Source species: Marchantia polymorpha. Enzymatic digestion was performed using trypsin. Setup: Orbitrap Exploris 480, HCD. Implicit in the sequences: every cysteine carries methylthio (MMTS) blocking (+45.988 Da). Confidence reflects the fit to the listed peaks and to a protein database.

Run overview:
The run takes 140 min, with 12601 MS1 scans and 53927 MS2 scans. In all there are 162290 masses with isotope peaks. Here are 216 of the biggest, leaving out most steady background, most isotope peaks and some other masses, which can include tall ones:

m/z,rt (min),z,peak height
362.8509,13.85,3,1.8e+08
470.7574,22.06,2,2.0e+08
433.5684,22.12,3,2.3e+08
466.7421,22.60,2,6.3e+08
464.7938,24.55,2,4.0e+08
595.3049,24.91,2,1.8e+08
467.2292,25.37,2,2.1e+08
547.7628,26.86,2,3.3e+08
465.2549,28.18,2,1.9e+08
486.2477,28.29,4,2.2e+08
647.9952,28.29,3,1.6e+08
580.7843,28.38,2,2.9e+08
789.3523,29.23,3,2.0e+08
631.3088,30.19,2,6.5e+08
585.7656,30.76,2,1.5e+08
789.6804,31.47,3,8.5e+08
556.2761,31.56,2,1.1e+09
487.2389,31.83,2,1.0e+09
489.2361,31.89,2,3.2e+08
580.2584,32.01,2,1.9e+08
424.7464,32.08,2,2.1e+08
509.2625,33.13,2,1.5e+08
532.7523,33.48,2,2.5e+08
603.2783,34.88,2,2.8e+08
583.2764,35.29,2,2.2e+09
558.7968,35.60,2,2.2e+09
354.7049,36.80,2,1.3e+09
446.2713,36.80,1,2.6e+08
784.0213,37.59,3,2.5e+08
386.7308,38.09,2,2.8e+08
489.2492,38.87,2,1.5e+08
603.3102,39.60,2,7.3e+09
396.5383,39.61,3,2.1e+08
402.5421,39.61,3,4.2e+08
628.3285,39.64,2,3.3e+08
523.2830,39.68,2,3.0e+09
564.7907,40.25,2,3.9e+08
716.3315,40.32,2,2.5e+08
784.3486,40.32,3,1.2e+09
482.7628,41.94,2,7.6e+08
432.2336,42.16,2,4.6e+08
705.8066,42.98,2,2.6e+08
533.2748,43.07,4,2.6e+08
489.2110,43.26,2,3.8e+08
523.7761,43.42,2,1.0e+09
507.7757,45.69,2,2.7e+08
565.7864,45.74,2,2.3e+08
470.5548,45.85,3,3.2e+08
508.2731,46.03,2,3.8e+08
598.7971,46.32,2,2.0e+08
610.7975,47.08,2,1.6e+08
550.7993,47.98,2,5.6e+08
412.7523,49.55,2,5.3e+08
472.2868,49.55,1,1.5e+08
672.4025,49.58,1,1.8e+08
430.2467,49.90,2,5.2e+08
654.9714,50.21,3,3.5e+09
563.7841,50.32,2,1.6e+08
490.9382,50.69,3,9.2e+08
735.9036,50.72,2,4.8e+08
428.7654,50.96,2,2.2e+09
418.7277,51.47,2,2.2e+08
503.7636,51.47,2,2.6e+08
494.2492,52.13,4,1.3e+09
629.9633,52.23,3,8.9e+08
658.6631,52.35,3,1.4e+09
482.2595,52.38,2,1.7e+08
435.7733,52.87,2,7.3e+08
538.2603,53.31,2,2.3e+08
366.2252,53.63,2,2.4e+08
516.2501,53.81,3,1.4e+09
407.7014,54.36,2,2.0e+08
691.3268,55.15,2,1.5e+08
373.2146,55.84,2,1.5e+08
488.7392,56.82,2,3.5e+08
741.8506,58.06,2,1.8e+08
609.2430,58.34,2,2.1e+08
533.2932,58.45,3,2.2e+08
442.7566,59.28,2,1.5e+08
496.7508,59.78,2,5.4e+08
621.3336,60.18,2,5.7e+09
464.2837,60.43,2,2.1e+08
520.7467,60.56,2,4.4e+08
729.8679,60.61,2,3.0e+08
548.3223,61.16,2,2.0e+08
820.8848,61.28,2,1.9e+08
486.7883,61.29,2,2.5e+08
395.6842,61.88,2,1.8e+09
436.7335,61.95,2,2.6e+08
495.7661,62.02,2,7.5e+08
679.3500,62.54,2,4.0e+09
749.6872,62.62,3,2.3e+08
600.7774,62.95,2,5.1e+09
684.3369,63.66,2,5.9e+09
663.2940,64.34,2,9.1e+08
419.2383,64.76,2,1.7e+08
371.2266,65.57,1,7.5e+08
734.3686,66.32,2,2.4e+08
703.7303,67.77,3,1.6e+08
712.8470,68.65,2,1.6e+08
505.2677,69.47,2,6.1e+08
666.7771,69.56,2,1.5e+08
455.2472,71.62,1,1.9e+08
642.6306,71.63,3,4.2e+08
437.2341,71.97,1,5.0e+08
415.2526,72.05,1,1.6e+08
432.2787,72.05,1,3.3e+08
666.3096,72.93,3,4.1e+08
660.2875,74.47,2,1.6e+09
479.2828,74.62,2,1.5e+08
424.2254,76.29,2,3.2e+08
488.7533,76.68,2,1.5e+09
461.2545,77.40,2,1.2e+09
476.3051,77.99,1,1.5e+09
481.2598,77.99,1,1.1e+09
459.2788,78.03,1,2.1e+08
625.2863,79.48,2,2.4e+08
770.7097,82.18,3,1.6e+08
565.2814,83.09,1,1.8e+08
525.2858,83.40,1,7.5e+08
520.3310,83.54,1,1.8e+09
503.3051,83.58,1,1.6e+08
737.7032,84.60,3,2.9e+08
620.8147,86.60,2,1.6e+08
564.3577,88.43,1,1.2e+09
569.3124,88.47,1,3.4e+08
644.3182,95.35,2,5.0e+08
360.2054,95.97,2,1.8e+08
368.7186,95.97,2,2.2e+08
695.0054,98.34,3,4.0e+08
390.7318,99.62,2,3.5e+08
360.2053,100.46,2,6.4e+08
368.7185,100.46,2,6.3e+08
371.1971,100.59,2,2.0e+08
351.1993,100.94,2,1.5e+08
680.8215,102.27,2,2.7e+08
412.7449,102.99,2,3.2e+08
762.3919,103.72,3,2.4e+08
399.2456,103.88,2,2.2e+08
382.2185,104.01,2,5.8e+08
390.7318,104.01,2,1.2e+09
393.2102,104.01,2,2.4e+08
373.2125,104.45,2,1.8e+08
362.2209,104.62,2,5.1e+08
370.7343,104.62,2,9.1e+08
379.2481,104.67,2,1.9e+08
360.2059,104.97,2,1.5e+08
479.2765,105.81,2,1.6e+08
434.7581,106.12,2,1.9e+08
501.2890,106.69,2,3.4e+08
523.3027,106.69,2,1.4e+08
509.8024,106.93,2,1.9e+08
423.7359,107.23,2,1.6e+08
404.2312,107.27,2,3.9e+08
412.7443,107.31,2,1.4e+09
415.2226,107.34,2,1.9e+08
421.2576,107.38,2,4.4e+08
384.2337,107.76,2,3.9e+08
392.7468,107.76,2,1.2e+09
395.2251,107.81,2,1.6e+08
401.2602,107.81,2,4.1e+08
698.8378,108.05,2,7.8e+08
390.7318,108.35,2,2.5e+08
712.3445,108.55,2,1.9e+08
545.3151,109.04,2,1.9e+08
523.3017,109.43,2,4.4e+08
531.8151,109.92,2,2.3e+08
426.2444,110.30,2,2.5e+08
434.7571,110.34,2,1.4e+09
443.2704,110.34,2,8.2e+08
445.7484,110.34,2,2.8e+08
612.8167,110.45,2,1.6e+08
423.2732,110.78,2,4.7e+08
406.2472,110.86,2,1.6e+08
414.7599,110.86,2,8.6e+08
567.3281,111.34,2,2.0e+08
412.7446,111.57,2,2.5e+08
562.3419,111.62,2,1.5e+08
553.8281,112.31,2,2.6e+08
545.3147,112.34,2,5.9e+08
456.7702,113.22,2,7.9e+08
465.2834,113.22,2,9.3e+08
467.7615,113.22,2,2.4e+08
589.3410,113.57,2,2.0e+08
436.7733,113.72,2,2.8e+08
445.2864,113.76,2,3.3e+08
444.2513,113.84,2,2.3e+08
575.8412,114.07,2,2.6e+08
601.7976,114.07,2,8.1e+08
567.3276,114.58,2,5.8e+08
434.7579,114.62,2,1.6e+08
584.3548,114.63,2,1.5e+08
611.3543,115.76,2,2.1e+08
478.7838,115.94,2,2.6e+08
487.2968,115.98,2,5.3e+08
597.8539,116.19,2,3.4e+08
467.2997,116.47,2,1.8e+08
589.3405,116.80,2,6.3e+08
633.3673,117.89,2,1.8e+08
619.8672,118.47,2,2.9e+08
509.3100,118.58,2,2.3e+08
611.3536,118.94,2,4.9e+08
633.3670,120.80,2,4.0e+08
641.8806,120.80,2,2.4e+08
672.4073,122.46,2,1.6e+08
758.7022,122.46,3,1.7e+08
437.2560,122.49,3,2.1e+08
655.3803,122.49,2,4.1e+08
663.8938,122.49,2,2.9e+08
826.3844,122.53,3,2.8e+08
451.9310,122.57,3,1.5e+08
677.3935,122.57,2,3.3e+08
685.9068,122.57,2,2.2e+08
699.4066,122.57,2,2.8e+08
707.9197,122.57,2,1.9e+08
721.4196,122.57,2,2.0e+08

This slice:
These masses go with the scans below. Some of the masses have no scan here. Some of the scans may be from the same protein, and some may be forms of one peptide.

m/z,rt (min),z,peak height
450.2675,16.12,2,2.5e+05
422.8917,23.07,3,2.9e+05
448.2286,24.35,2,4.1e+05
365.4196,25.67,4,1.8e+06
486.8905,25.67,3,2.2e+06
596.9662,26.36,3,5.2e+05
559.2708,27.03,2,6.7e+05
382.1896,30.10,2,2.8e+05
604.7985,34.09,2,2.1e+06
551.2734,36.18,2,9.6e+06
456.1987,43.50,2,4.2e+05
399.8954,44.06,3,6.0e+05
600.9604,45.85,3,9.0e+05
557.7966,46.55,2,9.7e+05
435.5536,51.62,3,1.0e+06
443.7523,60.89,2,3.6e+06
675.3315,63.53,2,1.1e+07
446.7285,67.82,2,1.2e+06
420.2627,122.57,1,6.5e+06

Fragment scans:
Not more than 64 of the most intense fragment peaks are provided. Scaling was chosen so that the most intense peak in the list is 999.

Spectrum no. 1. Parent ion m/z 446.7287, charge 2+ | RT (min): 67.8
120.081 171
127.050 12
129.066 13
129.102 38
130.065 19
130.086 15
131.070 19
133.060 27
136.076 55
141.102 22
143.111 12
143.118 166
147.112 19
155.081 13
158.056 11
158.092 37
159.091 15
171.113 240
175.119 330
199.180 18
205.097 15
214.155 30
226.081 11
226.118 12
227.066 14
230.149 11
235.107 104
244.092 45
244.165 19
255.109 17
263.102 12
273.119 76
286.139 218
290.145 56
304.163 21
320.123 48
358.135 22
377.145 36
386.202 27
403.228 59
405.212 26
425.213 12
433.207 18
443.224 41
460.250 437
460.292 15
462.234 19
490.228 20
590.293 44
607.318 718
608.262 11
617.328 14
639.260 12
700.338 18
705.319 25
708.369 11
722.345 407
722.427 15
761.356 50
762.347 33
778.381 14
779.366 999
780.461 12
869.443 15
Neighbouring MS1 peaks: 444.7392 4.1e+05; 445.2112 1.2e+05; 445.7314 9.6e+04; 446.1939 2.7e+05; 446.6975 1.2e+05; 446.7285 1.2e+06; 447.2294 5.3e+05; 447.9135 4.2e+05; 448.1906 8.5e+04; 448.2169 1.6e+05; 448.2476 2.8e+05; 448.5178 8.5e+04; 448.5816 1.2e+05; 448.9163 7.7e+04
Ion assignments: [(175.119, "y1"), (290.145, "y2"), (403.228, "y3"), (460.250, "y4"), (607.318, "y5"), (304.163, "y5 2+"), (722.345, "y6"), (779.366, "y7"), (171.113, "b2"), (286.139, "b3"), (433.207, "b4"), (490.228, "b5"), (158.092, "y1-NH3"), (273.119, "y2-NH3"), (386.202, "y3-NH3"), (443.224, "y4-NH3"), (590.293, "y5-NH3"), (705.319, "y6-NH3"), (761.356, "y7-H2O"), (762.347, "y7-NH3"), (143.118, "a2"), (405.212, "a4"), (462.234, "a5"), (205.097, "int FG"), (235.107, "int DF-CO"), (263.102, "int DF"), (320.123, "int GDF"), (377.145, "int GDFG"), (120.081, "imm. F")]
Leading candidate: LGDFGLDR (confident)

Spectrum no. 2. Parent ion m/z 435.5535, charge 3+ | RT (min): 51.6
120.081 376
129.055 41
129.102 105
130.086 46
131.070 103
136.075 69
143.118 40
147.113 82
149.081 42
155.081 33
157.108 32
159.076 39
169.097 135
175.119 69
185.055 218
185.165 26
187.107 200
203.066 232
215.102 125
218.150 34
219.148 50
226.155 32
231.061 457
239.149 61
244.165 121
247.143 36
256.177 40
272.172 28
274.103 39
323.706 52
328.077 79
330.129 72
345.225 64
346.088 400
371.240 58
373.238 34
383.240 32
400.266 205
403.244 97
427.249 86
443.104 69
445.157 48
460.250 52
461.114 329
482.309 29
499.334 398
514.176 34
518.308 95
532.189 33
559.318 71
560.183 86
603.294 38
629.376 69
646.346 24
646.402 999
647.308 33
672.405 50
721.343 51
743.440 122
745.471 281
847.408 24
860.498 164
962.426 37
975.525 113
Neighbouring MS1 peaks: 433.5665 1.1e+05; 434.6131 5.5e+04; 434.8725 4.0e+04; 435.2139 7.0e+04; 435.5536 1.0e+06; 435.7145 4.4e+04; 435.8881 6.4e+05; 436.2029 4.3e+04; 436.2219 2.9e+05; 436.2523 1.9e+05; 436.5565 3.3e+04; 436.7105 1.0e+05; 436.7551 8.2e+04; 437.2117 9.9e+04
Ion assignments: [(147.113, "y1"), (244.165, "y2"), (400.266, "y3"), (499.334, "y4"), (646.402, "y5"), (323.706, "y5 2+"), (745.471, "y6"), (373.238, "y6 2+"), (860.498, "y7"), (975.525, "y8"), (603.294, "y10 2+"), (215.102, "b2"), (330.129, "b3"), (445.157, "b4"), (560.183, "b5"), (129.102, "y1-H2O"), (130.086, "y1-NH3"), (226.155, "y2-H2O"), (383.240, "y3-NH3"), (482.309, "y4-NH3"), (629.376, "y5-NH3"), (187.107, "a2"), (532.189, "a5"), (203.066, "int DD-CO"), (219.148, "int VF-CO"), (231.061, "int DD"), (247.143, "int VF"), (256.177, "int VR"), (346.088, "int DDD"), (403.244, "int FVR"), (461.114, "int DDDD"), (120.081, "imm. F")]
Leading candidate: VDDDDVFVRPK (confident)
Another precursor seems to contribute: QAIVDGLR, charge 2, m/z 436.25; its peaks: y1 175.119, y3 345.225, y4 460.250, y5 559.318, y6 672.405, y7 743.440

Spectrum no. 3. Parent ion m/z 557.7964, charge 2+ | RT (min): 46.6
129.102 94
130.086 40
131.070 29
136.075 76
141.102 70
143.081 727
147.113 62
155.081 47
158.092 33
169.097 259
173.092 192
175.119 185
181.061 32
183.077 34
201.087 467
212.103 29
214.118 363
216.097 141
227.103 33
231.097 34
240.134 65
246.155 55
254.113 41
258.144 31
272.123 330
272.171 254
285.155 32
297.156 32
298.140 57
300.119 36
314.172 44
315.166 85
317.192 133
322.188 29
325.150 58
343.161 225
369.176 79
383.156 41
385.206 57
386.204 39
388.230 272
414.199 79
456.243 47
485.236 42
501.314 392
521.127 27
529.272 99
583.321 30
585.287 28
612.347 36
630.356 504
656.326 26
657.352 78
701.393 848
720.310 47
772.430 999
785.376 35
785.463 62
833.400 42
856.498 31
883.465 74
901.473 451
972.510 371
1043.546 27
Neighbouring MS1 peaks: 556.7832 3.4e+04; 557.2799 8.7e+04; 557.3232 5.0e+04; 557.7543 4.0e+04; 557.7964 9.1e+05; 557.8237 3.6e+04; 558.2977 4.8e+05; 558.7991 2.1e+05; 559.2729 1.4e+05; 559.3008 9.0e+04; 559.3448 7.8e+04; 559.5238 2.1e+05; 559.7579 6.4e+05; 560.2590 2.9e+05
Ion assignments: [(175.119, "y1"), (246.155, "y2"), (317.192, "y3"), (388.230, "y4"), (501.314, "y5"), (630.356, "y6"), (701.393, "y7"), (772.430, "y8"), (901.473, "y9"), (972.510, "y10"), (1043.546, "y11"), (143.081, "b2"), (214.118, "b3"), (343.161, "b4"), (414.199, "b5"), (485.236, "b6"), (158.092, "y1-NH3"), (612.347, "y6-H2O"), (883.465, "y9-H2O"), (325.150, "b4-H2O"), (315.166, "a4"), (386.204, "a5"), (173.092, "int AE-CO"), (183.077, "int AE-H2O"), (201.087, "int AE"), (254.113, "int AAE-H2O"), (272.123, "int AAE"), (314.172, "int AEL"), (385.206, "int AAEL")]
Leading candidate: AAAEAAELAAAR (confident)

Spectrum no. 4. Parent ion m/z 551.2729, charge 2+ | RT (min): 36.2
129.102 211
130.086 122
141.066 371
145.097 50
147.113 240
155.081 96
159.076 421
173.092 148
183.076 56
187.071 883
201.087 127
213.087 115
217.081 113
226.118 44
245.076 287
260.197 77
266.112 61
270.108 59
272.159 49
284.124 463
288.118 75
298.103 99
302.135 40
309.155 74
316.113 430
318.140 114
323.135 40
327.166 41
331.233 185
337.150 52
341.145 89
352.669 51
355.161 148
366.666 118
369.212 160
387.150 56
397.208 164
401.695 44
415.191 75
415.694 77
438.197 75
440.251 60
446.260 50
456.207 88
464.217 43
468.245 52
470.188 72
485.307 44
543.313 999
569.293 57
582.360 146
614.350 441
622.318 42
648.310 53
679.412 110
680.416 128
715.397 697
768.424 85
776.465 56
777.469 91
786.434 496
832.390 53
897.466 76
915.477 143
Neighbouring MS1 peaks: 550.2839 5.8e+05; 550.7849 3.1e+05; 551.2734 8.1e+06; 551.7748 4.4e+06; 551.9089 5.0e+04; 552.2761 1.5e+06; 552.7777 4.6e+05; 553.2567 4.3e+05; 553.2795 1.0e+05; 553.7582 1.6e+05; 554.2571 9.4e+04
Ion assignments: [(147.113, "y1"), (260.197, "y2"), (331.233, "y3"), (446.260, "y4"), (543.313, "y5"), (272.159, "y5 2+"), (614.350, "y6"), (715.397, "y7"), (786.434, "y8"), (915.477, "y9"), (187.071, "b2"), (316.113, "b3"), (387.150, "b4"), (129.102, "y1-H2O"), (130.086, "y1-NH3"), (768.424, "y8-H2O"), (897.466, "y9-H2O"), (298.103, "b3-H2O"), (470.188, "b5-H2O"), (159.076, "a2"), (288.118, "a3"), (145.097, "int AT-CO"), (155.081, "int AT-H2O"), (173.092, "int AT"), (183.076, "int EA-H2O"), (201.087, "int EA"), (213.087, "int PD"), (217.081, "int DE-CO"), (245.076, "int DE"), (284.124, "int APD"), (302.135, "int EAT"), (355.161, "int APDA"), (397.208, "int PDAI")]
Leading candidate: ADEATAPDAIK (confident)

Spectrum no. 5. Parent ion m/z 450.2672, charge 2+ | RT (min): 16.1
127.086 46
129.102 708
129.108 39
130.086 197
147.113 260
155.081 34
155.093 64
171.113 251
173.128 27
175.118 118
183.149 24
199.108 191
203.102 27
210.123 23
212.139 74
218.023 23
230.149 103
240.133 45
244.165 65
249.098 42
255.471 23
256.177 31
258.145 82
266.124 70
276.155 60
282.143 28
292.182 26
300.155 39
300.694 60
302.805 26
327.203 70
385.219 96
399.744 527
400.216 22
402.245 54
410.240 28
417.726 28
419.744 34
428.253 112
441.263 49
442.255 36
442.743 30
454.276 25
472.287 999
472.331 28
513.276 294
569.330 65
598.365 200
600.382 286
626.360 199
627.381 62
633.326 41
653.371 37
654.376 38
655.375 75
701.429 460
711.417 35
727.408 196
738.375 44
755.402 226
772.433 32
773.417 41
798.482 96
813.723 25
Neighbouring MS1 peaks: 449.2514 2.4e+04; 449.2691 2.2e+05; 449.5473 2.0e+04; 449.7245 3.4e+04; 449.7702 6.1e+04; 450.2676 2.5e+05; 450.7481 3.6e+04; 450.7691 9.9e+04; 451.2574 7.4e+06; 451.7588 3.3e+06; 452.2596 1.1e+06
Ion assignments: [(175.118, "y1"), (472.287, "y4"), (600.382, "y5"), (300.694, "y5 2+"), (701.429, "y6"), (798.482, "y7"), (399.744, "y7 2+"), (199.108, "b2"), (300.155, "b3"), (428.253, "b4"), (454.276, "y4-H2O"), (292.182, "y5-NH3 2+"), (282.143, "b3-H2O"), (410.240, "b4-H2O"), (171.113, "a2"), (441.263, "precursor-H2O 2+"), (212.139, "int TK-H2O"), (230.149, "int TK"), (327.203, "int PTK")]
Leading candidate: TPTKPLSR (confident)
Another precursor seems to contribute: RVEQLEK, charge 2, m/z 451.26; its peaks: y1 147.113, b2 256.177, y2 276.155, b3 385.219, b4 513.276, b5 626.360, b6 755.402

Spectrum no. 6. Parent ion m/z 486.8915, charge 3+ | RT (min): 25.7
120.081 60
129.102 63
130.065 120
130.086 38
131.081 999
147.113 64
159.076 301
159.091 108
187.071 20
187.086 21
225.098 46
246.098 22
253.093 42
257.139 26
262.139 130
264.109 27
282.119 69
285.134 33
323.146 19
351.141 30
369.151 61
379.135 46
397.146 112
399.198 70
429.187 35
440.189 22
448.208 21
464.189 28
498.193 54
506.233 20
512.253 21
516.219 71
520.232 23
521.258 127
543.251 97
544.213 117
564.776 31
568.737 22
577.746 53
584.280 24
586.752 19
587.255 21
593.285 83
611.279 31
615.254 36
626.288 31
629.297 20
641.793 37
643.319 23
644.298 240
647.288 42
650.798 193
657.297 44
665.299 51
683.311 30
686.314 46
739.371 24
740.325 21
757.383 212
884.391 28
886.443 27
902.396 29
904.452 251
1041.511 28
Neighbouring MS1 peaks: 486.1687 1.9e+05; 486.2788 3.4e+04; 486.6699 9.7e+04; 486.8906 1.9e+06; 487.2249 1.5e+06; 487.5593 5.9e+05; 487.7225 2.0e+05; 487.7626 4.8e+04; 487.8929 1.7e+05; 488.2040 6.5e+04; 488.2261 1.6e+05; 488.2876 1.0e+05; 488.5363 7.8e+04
Ion assignments: [(147.113, "y1"), (262.139, "y2"), (399.198, "y3"), (543.251, "y5"), (644.298, "y6"), (757.383, "y7"), (904.452, "y8"), (1041.511, "y9"), (521.258, "y9 2+"), (564.776, "y10 2+"), (593.285, "y11 2+"), (650.798, "y12 2+"), (686.314, "y13 2+"), (159.076, "b2"), (129.102, "y1-H2O"), (130.086, "y1-NH3"), (626.288, "y6-H2O"), (739.371, "y7-H2O"), (886.443, "y8-H2O"), (512.253, "y9-H2O 2+"), (584.280, "y11-H2O 2+"), (641.793, "y12-H2O 2+"), (131.081, "a2"), (187.071, "int AD"), (225.098, "int SH"), (253.093, "int HD"), (257.139, "int HF-CO"), (264.109, "int GSH-H2O"), (282.119, "int GSH"), (285.134, "int HF"), (397.146, "int DGSH"), (429.187, "int GSHF"), (120.081, "imm. F")]
Leading candidate: SADGSHFITGSHDK (confident)

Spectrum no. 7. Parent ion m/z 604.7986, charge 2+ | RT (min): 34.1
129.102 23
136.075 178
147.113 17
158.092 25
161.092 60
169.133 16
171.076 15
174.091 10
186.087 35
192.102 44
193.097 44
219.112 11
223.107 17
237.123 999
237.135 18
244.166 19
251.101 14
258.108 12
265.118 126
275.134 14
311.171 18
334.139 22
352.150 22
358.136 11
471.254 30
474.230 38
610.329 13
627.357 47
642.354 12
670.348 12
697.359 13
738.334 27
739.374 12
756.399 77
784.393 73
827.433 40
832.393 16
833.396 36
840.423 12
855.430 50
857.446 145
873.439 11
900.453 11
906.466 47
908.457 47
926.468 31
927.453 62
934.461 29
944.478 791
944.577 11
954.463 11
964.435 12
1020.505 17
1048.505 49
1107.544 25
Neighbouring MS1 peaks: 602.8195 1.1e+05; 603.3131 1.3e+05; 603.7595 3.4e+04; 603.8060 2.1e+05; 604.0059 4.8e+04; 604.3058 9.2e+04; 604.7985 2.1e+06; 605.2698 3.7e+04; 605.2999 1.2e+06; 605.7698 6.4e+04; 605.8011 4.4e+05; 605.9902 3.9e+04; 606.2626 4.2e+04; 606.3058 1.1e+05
Ion assignments: [(161.092, "y2"), (275.134, "y3"), (471.254, "y5"), (627.357, "y6"), (756.399, "y7"), (857.446, "y8"), (944.478, "y9"), (1107.544, "y10"), (265.118, "b2"), (352.150, "b3"), (738.334, "b6"), (934.461, "b8"), (1048.505, "b9"), (258.108, "y3-NH3"), (610.329, "y6-NH3"), (739.374, "y7-NH3"), (840.423, "y8-NH3"), (926.468, "y9-H2O"), (927.453, "y9-NH3"), (334.139, "b3-H2O"), (237.123, "a2"), (906.466, "a8"), (1020.505, "a9"), (158.092, "int NA-CO"), (186.087, "int NA"), (223.107, "int YS-CO"), (251.101, "int YS"), (311.171, "int PVN"), (474.230, "int STER"), (136.075, "imm. Y")]
Leading candidate: TYSTERPVNAA (confident)

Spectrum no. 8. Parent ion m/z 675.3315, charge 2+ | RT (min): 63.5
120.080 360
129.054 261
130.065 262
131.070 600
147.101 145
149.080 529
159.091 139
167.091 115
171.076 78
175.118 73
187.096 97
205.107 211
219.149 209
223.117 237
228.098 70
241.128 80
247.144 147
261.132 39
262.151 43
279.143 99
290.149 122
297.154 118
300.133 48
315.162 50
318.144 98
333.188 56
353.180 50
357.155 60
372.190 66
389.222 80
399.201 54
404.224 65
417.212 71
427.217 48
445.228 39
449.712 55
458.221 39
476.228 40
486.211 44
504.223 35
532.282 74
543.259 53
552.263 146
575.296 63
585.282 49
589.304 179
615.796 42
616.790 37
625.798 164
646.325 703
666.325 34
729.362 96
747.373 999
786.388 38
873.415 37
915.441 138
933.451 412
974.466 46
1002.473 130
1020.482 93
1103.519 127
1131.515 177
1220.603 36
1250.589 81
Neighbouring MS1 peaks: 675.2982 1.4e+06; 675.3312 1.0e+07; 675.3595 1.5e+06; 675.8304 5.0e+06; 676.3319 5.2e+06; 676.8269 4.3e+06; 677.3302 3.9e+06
Ion assignments: [(175.118, "y1"), (974.466, "y8"), (532.282, "b4"), (646.325, "b5"), (747.373, "b6"), (729.362, "b6-H2O"), (458.221, "b8-NH3 2+"), (666.325, "precursor-H2O 2+"), (120.080, "imm. F")]
Leading candidate: LFDRNTNAQDR (unlikely)

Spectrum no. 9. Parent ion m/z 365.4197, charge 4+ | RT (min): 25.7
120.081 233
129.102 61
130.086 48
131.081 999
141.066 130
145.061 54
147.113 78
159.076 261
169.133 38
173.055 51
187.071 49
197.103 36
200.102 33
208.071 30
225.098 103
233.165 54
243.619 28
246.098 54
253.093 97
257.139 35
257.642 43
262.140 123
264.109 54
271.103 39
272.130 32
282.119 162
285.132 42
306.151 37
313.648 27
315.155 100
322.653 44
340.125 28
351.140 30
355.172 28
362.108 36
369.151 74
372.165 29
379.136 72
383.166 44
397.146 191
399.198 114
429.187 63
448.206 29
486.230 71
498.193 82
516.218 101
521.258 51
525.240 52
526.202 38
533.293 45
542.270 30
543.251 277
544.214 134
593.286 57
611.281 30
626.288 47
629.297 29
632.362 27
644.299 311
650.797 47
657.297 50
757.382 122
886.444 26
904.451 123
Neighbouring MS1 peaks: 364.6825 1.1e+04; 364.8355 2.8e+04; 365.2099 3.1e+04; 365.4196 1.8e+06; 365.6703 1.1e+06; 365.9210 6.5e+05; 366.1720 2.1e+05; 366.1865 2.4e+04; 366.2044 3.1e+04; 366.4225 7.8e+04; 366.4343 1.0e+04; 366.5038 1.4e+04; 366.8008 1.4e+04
The same neutral mass as scan 6, at another charge and at about the same time. Recurring here: scan 6's y3, y5, y6, y7, y8, y9 2+, y11 2+ and y12 2+.
Ion assignments: [(147.113, "y1"), (262.140, "y2"), (399.198, "y3"), (200.102, "y3 2+"), (486.230, "y4"), (243.619, "y4 2+"), (543.251, "y5"), (272.130, "y5 2+"), (644.299, "y6"), (322.653, "y6 2+"), (757.382, "y7"), (904.451, "y8"), (521.258, "y9 2+"), (593.286, "y11 2+"), (650.797, "y12 2+"), (159.076, "b2"), (129.102, "y1-H2O"), (130.086, "y1-NH3"), (525.240, "y5-H2O"), (626.288, "y6-H2O"), (313.648, "y6-H2O 2+"), (886.444, "y8-H2O"), (141.066, "b2-H2O"), (131.081, "a2"), (145.061, "int GS"), (173.055, "int DG"), (187.071, "int AD"), (197.103, "int SH-CO"), (225.098, "int SH"), (253.093, "int HD"), (257.139, "int HF-CO"), (264.109, "int GSH-H2O"), (282.119, "int GSH"), (285.132, "int HF"), (340.125, "int SHD"), (372.165, "int SHF"), (383.166, "int TGSH"), (397.146, "int DGSH"), (429.187, "int GSHF"), (120.081, "imm. F")]
Leading candidate: SADGSHFITGSHDK (confident)

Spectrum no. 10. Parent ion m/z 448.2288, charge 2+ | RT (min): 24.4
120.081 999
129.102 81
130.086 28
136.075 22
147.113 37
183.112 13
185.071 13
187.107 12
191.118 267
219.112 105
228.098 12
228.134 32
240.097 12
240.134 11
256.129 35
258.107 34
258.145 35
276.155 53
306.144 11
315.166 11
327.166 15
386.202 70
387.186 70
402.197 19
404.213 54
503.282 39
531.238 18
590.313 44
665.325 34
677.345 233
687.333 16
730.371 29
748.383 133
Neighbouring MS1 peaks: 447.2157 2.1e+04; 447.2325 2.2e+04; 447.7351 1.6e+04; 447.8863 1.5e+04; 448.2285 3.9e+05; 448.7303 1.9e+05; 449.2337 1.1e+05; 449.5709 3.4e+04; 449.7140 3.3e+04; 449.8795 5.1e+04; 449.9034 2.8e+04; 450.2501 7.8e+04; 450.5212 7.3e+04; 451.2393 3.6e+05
Ion assignments: [(147.113, "y1"), (276.155, "y2"), (404.213, "y3"), (503.282, "y4"), (590.313, "y5"), (677.345, "y6"), (748.383, "y7"), (219.112, "b2"), (306.144, "b3"), (129.102, "y1-H2O"), (130.086, "y1-NH3"), (258.145, "y2-H2O"), (386.202, "y3-H2O"), (387.186, "y3-NH3"), (730.371, "y7-H2O"), (191.118, "a2"), (187.107, "int SV"), (228.134, "int VQ"), (240.097, "int QE-H2O"), (258.107, "int QE"), (315.166, "int SVQ"), (402.197, "int SSVQ"), (120.081, "imm. F")]
Leading candidate: FASSVQEK (confident)

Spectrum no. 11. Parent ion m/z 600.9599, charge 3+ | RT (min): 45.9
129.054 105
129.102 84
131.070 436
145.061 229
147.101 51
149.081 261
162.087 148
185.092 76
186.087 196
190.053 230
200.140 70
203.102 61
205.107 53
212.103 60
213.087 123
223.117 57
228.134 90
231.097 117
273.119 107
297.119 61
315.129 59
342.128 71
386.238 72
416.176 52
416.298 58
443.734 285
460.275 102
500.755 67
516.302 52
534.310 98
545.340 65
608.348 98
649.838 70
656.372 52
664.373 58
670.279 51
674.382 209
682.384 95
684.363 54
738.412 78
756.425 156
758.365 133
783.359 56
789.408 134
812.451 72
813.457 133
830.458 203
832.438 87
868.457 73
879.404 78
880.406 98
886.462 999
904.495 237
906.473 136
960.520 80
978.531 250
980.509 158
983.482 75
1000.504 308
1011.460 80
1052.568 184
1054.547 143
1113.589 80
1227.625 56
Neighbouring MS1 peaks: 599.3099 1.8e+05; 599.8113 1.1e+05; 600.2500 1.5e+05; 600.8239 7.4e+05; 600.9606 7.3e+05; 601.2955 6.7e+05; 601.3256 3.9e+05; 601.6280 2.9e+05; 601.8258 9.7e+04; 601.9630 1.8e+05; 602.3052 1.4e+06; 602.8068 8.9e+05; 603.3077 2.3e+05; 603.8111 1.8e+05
Ion assignments: [(416.298, "y3"), (545.340, "y4"), (674.382, "y5"), (789.408, "y6"), (886.462, "y7"), (443.734, "y7 2+"), (1000.504, "y8"), (500.755, "y8 2+"), (1113.589, "y9"), (1227.625, "y10"), (649.838, "y11 2+"), (145.061, "b2"), (273.119, "b3"), (129.102, "y1-H2O"), (200.140, "y3-NH3 2+"), (656.372, "y5-H2O"), (868.457, "y7-H2O"), (983.482, "y8-NH3"), (670.279, "b7-H2O"), (783.359, "b8-H2O"), (297.119, "int EAN-H2O"), (315.129, "int EAN"), (342.128, "int PDE"), (416.176, "int GQTE")]
Leading candidate: SGQTEANLNPDEELRK (confident)

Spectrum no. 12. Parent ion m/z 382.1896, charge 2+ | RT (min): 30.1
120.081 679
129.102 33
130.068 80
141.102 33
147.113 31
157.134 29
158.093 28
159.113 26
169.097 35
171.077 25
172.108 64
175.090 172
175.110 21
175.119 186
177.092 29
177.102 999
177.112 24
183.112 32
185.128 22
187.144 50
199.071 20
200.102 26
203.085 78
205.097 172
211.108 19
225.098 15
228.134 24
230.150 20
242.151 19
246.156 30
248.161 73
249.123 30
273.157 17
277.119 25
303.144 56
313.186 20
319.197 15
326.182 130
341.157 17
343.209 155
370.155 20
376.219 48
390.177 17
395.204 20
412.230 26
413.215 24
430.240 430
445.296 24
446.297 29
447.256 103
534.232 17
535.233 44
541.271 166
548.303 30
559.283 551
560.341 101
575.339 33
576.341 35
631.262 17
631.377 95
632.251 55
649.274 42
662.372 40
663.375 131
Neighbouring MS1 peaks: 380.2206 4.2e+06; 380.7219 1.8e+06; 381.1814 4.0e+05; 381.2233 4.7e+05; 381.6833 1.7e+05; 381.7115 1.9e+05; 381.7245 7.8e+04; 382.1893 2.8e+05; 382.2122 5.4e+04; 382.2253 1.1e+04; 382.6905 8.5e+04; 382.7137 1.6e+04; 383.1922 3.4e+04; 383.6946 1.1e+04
Ion assignments: [(175.119, "y1"), (246.156, "y2"), (343.209, "y3"), (430.240, "y4"), (559.283, "y5"), (205.097, "b2"), (158.093, "y1-NH3"), (326.182, "y3-NH3"), (412.230, "y4-H2O"), (413.215, "y4-NH3"), (541.271, "y5-H2O"), (177.102, "a2"), (141.102, "int PA-CO"), (169.097, "int PA"), (249.123, "int FE-CO"), (277.119, "int FE"), (120.081, "imm. F")]
Leading candidate: GFESPAR (confident)

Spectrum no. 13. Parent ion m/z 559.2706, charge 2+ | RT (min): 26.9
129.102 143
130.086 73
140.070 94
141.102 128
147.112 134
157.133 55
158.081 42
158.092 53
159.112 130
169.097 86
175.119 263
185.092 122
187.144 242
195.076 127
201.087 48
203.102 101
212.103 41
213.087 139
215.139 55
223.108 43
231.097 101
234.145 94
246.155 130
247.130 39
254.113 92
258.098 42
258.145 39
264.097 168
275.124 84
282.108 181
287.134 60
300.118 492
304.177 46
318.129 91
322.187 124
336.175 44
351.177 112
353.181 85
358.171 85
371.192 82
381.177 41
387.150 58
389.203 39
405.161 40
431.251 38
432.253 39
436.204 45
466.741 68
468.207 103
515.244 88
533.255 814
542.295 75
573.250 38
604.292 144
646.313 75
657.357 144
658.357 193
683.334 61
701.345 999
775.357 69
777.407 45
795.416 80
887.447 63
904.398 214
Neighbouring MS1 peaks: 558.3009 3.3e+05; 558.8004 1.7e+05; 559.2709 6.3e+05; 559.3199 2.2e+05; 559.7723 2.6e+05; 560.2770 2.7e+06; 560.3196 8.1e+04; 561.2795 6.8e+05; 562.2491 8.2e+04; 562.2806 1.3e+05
Ion assignments: [(147.112, "y1"), (234.145, "y2"), (436.204, "y4"), (533.255, "y5"), (604.292, "y6"), (701.345, "y7"), (351.177, "y7 2+"), (887.447, "y9"), (231.097, "b2"), (318.129, "b3"), (129.102, "y1-H2O"), (130.086, "y1-NH3"), (515.244, "y5-H2O"), (683.334, "y7-H2O"), (213.087, "b2-H2O"), (300.118, "b3-H2O"), (203.102, "a2"), (141.102, "int PA-CO"), (169.097, "int PA"), (185.092, "int PS"), (353.181, "int PAPS"), (387.150, "int PSDS"), (468.207, "int PAPSD")]
Leading candidate: ETSVPAPSDSK (confident)

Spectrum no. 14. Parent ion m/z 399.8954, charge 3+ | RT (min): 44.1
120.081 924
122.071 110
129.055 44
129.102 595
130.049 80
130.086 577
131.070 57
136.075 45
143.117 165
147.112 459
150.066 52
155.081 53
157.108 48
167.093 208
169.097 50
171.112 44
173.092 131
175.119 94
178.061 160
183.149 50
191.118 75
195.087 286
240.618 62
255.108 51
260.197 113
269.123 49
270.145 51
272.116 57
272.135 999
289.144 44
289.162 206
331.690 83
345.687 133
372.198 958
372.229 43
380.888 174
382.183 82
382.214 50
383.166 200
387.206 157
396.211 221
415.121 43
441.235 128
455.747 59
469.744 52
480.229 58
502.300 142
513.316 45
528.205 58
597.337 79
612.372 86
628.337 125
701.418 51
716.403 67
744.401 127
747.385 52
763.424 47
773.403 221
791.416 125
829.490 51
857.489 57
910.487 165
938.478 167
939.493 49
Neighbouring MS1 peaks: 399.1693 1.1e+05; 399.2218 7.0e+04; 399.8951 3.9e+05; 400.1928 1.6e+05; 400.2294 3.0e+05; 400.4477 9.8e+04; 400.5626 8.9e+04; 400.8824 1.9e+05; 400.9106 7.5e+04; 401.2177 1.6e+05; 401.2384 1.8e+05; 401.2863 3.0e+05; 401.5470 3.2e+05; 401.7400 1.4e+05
Ion assignments: [(147.112, "y1"), (260.197, "y2"), (502.300, "y8 2+"), (380.888, "y9 3+"), (195.087, "b2"), (480.229, "b4"), (240.618, "b4 2+"), (289.144, "b5 2+"), (345.687, "b6 2+"), (791.416, "b7"), (396.211, "b7 2+"), (938.478, "b8"), (469.744, "b8 2+"), (129.102, "y1-H2O"), (130.086, "y1-NH3"), (701.418, "y6-NH3"), (773.403, "b7-H2O"), (387.206, "b7-H2O 2+"), (167.093, "a2"), (763.424, "a7"), (910.487, "a8"), (120.081, "imm. F")]
Leading candidate: GHERPLTFLK (confident)

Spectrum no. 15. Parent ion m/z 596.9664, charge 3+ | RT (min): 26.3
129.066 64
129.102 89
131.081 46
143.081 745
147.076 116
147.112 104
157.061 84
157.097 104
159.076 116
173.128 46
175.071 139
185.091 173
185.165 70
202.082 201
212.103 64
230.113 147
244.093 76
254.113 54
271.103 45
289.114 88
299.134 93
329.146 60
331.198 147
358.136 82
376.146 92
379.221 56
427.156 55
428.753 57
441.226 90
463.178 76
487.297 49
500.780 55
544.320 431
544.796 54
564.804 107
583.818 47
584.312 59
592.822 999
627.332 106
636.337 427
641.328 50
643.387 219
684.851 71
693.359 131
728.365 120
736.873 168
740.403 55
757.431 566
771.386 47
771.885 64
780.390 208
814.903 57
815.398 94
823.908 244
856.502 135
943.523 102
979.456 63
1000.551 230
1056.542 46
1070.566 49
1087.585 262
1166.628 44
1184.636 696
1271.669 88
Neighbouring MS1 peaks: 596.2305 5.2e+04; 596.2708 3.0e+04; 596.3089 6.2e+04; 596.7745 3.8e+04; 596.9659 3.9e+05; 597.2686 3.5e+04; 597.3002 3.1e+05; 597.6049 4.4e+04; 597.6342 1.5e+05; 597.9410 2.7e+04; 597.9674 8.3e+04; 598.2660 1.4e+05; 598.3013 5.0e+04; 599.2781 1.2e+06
Ion assignments: [(147.112, "y1"), (331.198, "y3"), (487.297, "y4"), (544.320, "y5"), (643.387, "y6"), (757.431, "y7"), (379.221, "y7 2+"), (856.502, "y8"), (428.753, "y8 2+"), (943.523, "y9"), (1000.551, "y10"), (500.780, "y10 2+"), (1087.585, "y11"), (1184.636, "y12"), (592.822, "y12 2+"), (1271.669, "y13"), (636.337, "y13 2+"), (693.359, "y14 2+"), (736.873, "y15 2+"), (780.390, "y16 2+"), (823.908, "y17 2+"), (143.081, "b2"), (230.113, "b3"), (129.102, "y1-H2O"), (157.097, "y3-H2O 2+"), (740.403, "y7-NH3"), (1070.566, "y11-NH3"), (1166.628, "y12-H2O"), (583.818, "y12-H2O 2+"), (584.312, "y12-NH3 2+"), (627.332, "y13-H2O 2+"), (684.851, "y14-NH3 2+"), (728.365, "y15-NH3 2+"), (771.386, "y16-H2O 2+"), (771.885, "y16-NH3 2+"), (814.903, "y17-H2O 2+"), (815.398, "y17-NH3 2+"), (212.103, "b3-H2O"), (299.134, "b4-H2O"), (131.081, "int AS-CO"), (147.076, "int SS-CO"), (157.061, "int SS-H2O"), (159.076, "int AS"), (175.071, "int SS"), (185.091, "int SP"), (202.082, "int SN"), (271.103, "int SSN-H2O"), (289.114, "int SSN"), (329.146, "int SPSG"), (376.146, "int SSSN")]
Leading candidate: AASSSNSPSGSVNVGRPSK (confident)

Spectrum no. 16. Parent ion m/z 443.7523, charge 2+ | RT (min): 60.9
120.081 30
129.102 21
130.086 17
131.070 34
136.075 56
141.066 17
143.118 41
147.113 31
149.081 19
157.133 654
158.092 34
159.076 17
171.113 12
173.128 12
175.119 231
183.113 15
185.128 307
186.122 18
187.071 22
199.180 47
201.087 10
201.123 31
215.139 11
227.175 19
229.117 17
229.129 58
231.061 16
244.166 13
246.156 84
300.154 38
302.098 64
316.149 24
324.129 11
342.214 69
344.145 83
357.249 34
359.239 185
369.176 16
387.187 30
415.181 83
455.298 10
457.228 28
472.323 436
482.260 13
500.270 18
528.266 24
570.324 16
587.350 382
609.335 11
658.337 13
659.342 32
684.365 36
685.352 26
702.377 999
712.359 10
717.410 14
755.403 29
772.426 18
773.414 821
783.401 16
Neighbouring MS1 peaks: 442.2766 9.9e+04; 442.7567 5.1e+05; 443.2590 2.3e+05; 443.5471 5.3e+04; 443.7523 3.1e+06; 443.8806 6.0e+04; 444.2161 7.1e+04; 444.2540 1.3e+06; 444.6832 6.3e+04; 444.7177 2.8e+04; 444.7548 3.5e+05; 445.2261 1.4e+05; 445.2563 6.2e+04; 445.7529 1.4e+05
Ion assignments: [(175.119, "y1"), (246.156, "y2"), (359.239, "y3"), (472.323, "y4"), (587.350, "y5"), (702.377, "y6"), (773.414, "y7"), (185.128, "b2"), (300.154, "b3"), (415.181, "b4"), (528.266, "b5"), (158.092, "y1-NH3"), (229.129, "y2-NH3"), (342.214, "y3-NH3"), (455.298, "y4-NH3"), (570.324, "y5-NH3"), (684.365, "y6-H2O"), (685.352, "y6-NH3"), (755.403, "y7-H2O"), (157.133, "a2"), (387.187, "a4"), (500.270, "a5"), (159.076, "int AD-CO"), (187.071, "int AD"), (199.180, "int IL-CO"), (201.123, "int DI-CO"), (227.175, "int IL"), (229.117, "int DI"), (231.061, "int DD"), (302.098, "int ADD"), (344.145, "int DDI"), (457.228, "int DDIL")]
Leading candidate: LADDILAR (confident)

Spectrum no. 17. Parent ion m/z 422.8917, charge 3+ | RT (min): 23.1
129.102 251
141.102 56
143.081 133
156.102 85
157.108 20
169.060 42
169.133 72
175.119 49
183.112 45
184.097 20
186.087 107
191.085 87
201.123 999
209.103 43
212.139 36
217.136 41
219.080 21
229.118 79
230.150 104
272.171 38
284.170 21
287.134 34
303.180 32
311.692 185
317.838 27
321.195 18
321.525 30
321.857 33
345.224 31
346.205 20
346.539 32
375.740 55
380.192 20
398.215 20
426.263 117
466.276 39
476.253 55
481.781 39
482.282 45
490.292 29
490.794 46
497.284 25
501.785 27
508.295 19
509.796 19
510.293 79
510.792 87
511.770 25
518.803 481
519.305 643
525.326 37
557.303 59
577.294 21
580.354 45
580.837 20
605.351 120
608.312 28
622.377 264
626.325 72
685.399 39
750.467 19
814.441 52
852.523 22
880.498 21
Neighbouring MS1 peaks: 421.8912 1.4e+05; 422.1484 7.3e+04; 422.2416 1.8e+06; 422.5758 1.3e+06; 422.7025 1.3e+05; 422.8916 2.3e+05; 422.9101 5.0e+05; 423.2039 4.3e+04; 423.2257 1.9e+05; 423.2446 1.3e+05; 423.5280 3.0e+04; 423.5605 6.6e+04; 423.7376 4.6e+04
Ion assignments: [(175.119, "y1"), (345.224, "y3"), (557.303, "y5"), (685.399, "y6"), (814.441, "y7"), (476.253, "y8 2+"), (317.838, "y8 3+"), (511.770, "y9 2+"), (577.294, "y10 2+"), (157.108, "y1-H2O"), (217.136, "a2")]
Leading candidate: LMAHEKPDVAR (probable)

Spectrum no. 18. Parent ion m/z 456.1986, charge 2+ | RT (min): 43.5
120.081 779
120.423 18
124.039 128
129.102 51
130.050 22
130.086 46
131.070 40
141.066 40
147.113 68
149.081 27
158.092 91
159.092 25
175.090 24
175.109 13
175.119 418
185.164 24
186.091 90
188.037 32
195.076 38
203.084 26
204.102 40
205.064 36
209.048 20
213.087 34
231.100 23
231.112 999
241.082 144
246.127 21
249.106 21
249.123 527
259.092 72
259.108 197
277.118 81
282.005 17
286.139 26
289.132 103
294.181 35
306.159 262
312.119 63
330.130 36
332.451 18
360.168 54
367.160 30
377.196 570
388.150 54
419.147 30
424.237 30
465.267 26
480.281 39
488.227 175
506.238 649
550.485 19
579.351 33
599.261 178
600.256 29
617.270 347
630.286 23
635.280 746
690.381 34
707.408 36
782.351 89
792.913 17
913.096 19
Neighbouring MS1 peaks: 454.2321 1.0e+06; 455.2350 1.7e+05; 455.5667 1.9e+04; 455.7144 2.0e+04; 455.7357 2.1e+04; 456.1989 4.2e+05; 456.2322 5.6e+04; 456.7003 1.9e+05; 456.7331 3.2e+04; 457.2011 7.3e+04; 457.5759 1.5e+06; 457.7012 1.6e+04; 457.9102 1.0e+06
Ion assignments: [(175.119, "y1"), (306.159, "y2"), (377.196, "y3"), (506.238, "y4"), (635.280, "y5"), (782.351, "y6"), (277.118, "b2"), (158.092, "y1-NH3"), (289.132, "y2-NH3"), (360.168, "y3-NH3"), (488.227, "y4-H2O"), (617.270, "y5-H2O"), (259.108, "b2-H2O"), (388.150, "b3-H2O"), (249.123, "a2"), (175.090, "int AM-CO"), (203.084, "int AM"), (241.082, "int EE-H2O"), (259.092, "int EE"), (312.119, "int EEA-H2O"), (330.130, "int EEA"), (120.081, "imm. F")]
Leading candidate: EFEEAMR (confident)

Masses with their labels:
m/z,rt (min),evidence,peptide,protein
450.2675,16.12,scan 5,TPTKPLSR,ERD4-related membrane protein (A0AAF6BW37)
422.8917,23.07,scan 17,LMAHEKPDVAR,V-type proton ATPase subunit H (A0A176WBA2)
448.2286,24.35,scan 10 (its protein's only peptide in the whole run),FASSVQEK,NUC153 domain-containing protein (A0AAF6AU26) (rests on one peptide)
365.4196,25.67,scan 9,SADGSHFITGSHDK,Eukaryotic translation initiation factor 3 subunit I (A0A176VZ51)
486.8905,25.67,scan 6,SADGSHFITGSHDK,Eukaryotic translation initiation factor 3 subunit I (A0A176VZ51)
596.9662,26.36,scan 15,AASSSNSPSGSVNVGRPSK,Myosin motor domain-containing protein (A0AAF6B3Z5)
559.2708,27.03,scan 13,ETSVPAPSDSK,Myosin motor domain-containing protein (A0AAF6B3Z5)
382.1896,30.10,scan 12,GFESPAR,Eukaryotic translation initiation factor 3 subunit I (A0A176VZ51)
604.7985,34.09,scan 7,TYSTERPVNAA,Eukaryotic translation initiation factor 3 subunit I (A0A176VZ51)
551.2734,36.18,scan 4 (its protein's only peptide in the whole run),ADEATAPDAIK,Uncharacterized protein (A0A176VCI4) (rests on one peptide)
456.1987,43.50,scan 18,EFEEAMR,t-SNARE coiled-coil homology domain-containing protein (A0A176VNL5)
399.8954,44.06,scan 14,GHERPLTFLK,Eukaryotic translation initiation factor 3 subunit I (A0A176VZ51)
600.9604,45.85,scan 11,SGQTEANLNPDEELRK,Myosin motor domain-containing protein (A0AAF6B3Z5)
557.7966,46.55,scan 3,AAAEAAELAAAR,Myosin motor domain-containing protein (A0AAF6B3Z5)
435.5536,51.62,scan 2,VDDDDVFVRPK,Transcription elongation factor SPT5 (A0AAF6BF57)
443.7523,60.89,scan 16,LADDILAR,t-SNARE coiled-coil homology domain-containing protein (A0A176VNL5)
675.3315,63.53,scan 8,LFDRNTNAQDR (only a guess),"Transcription elongation factor SPT5 (A0AAF6BF57), if the peptide is right"
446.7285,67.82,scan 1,LGDFGLDR,a variant or close relative of Protein kinase domain-containing protein (A0A176W392)
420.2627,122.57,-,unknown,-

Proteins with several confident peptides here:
- Scans 3, 11, 13 and 15: 4 peptides of Myosin motor domain-containing protein (Mp_3g23480, A0AAF6B3Z5). These scans cover residues 114-132, 1042-1053, 1101-1111 and 1304-1319 of its 1365 residues.
- Scans 6, 7, 9, 12 and 14: 4 peptides of Eukaryotic translation initiation factor 3 subunit I (AXG93_4022s1010, A0A176VZ51). These scans cover residues 8-17, 91-97, 200-213 and 228-238 of its 326 residues.
- Scans 16 and 18: 2 peptides of t-SNARE coiled-coil homology domain-containing protein (AXG93_4382s1140, A0A176VNL5). These scans cover residues 12-26 of its 275 residues.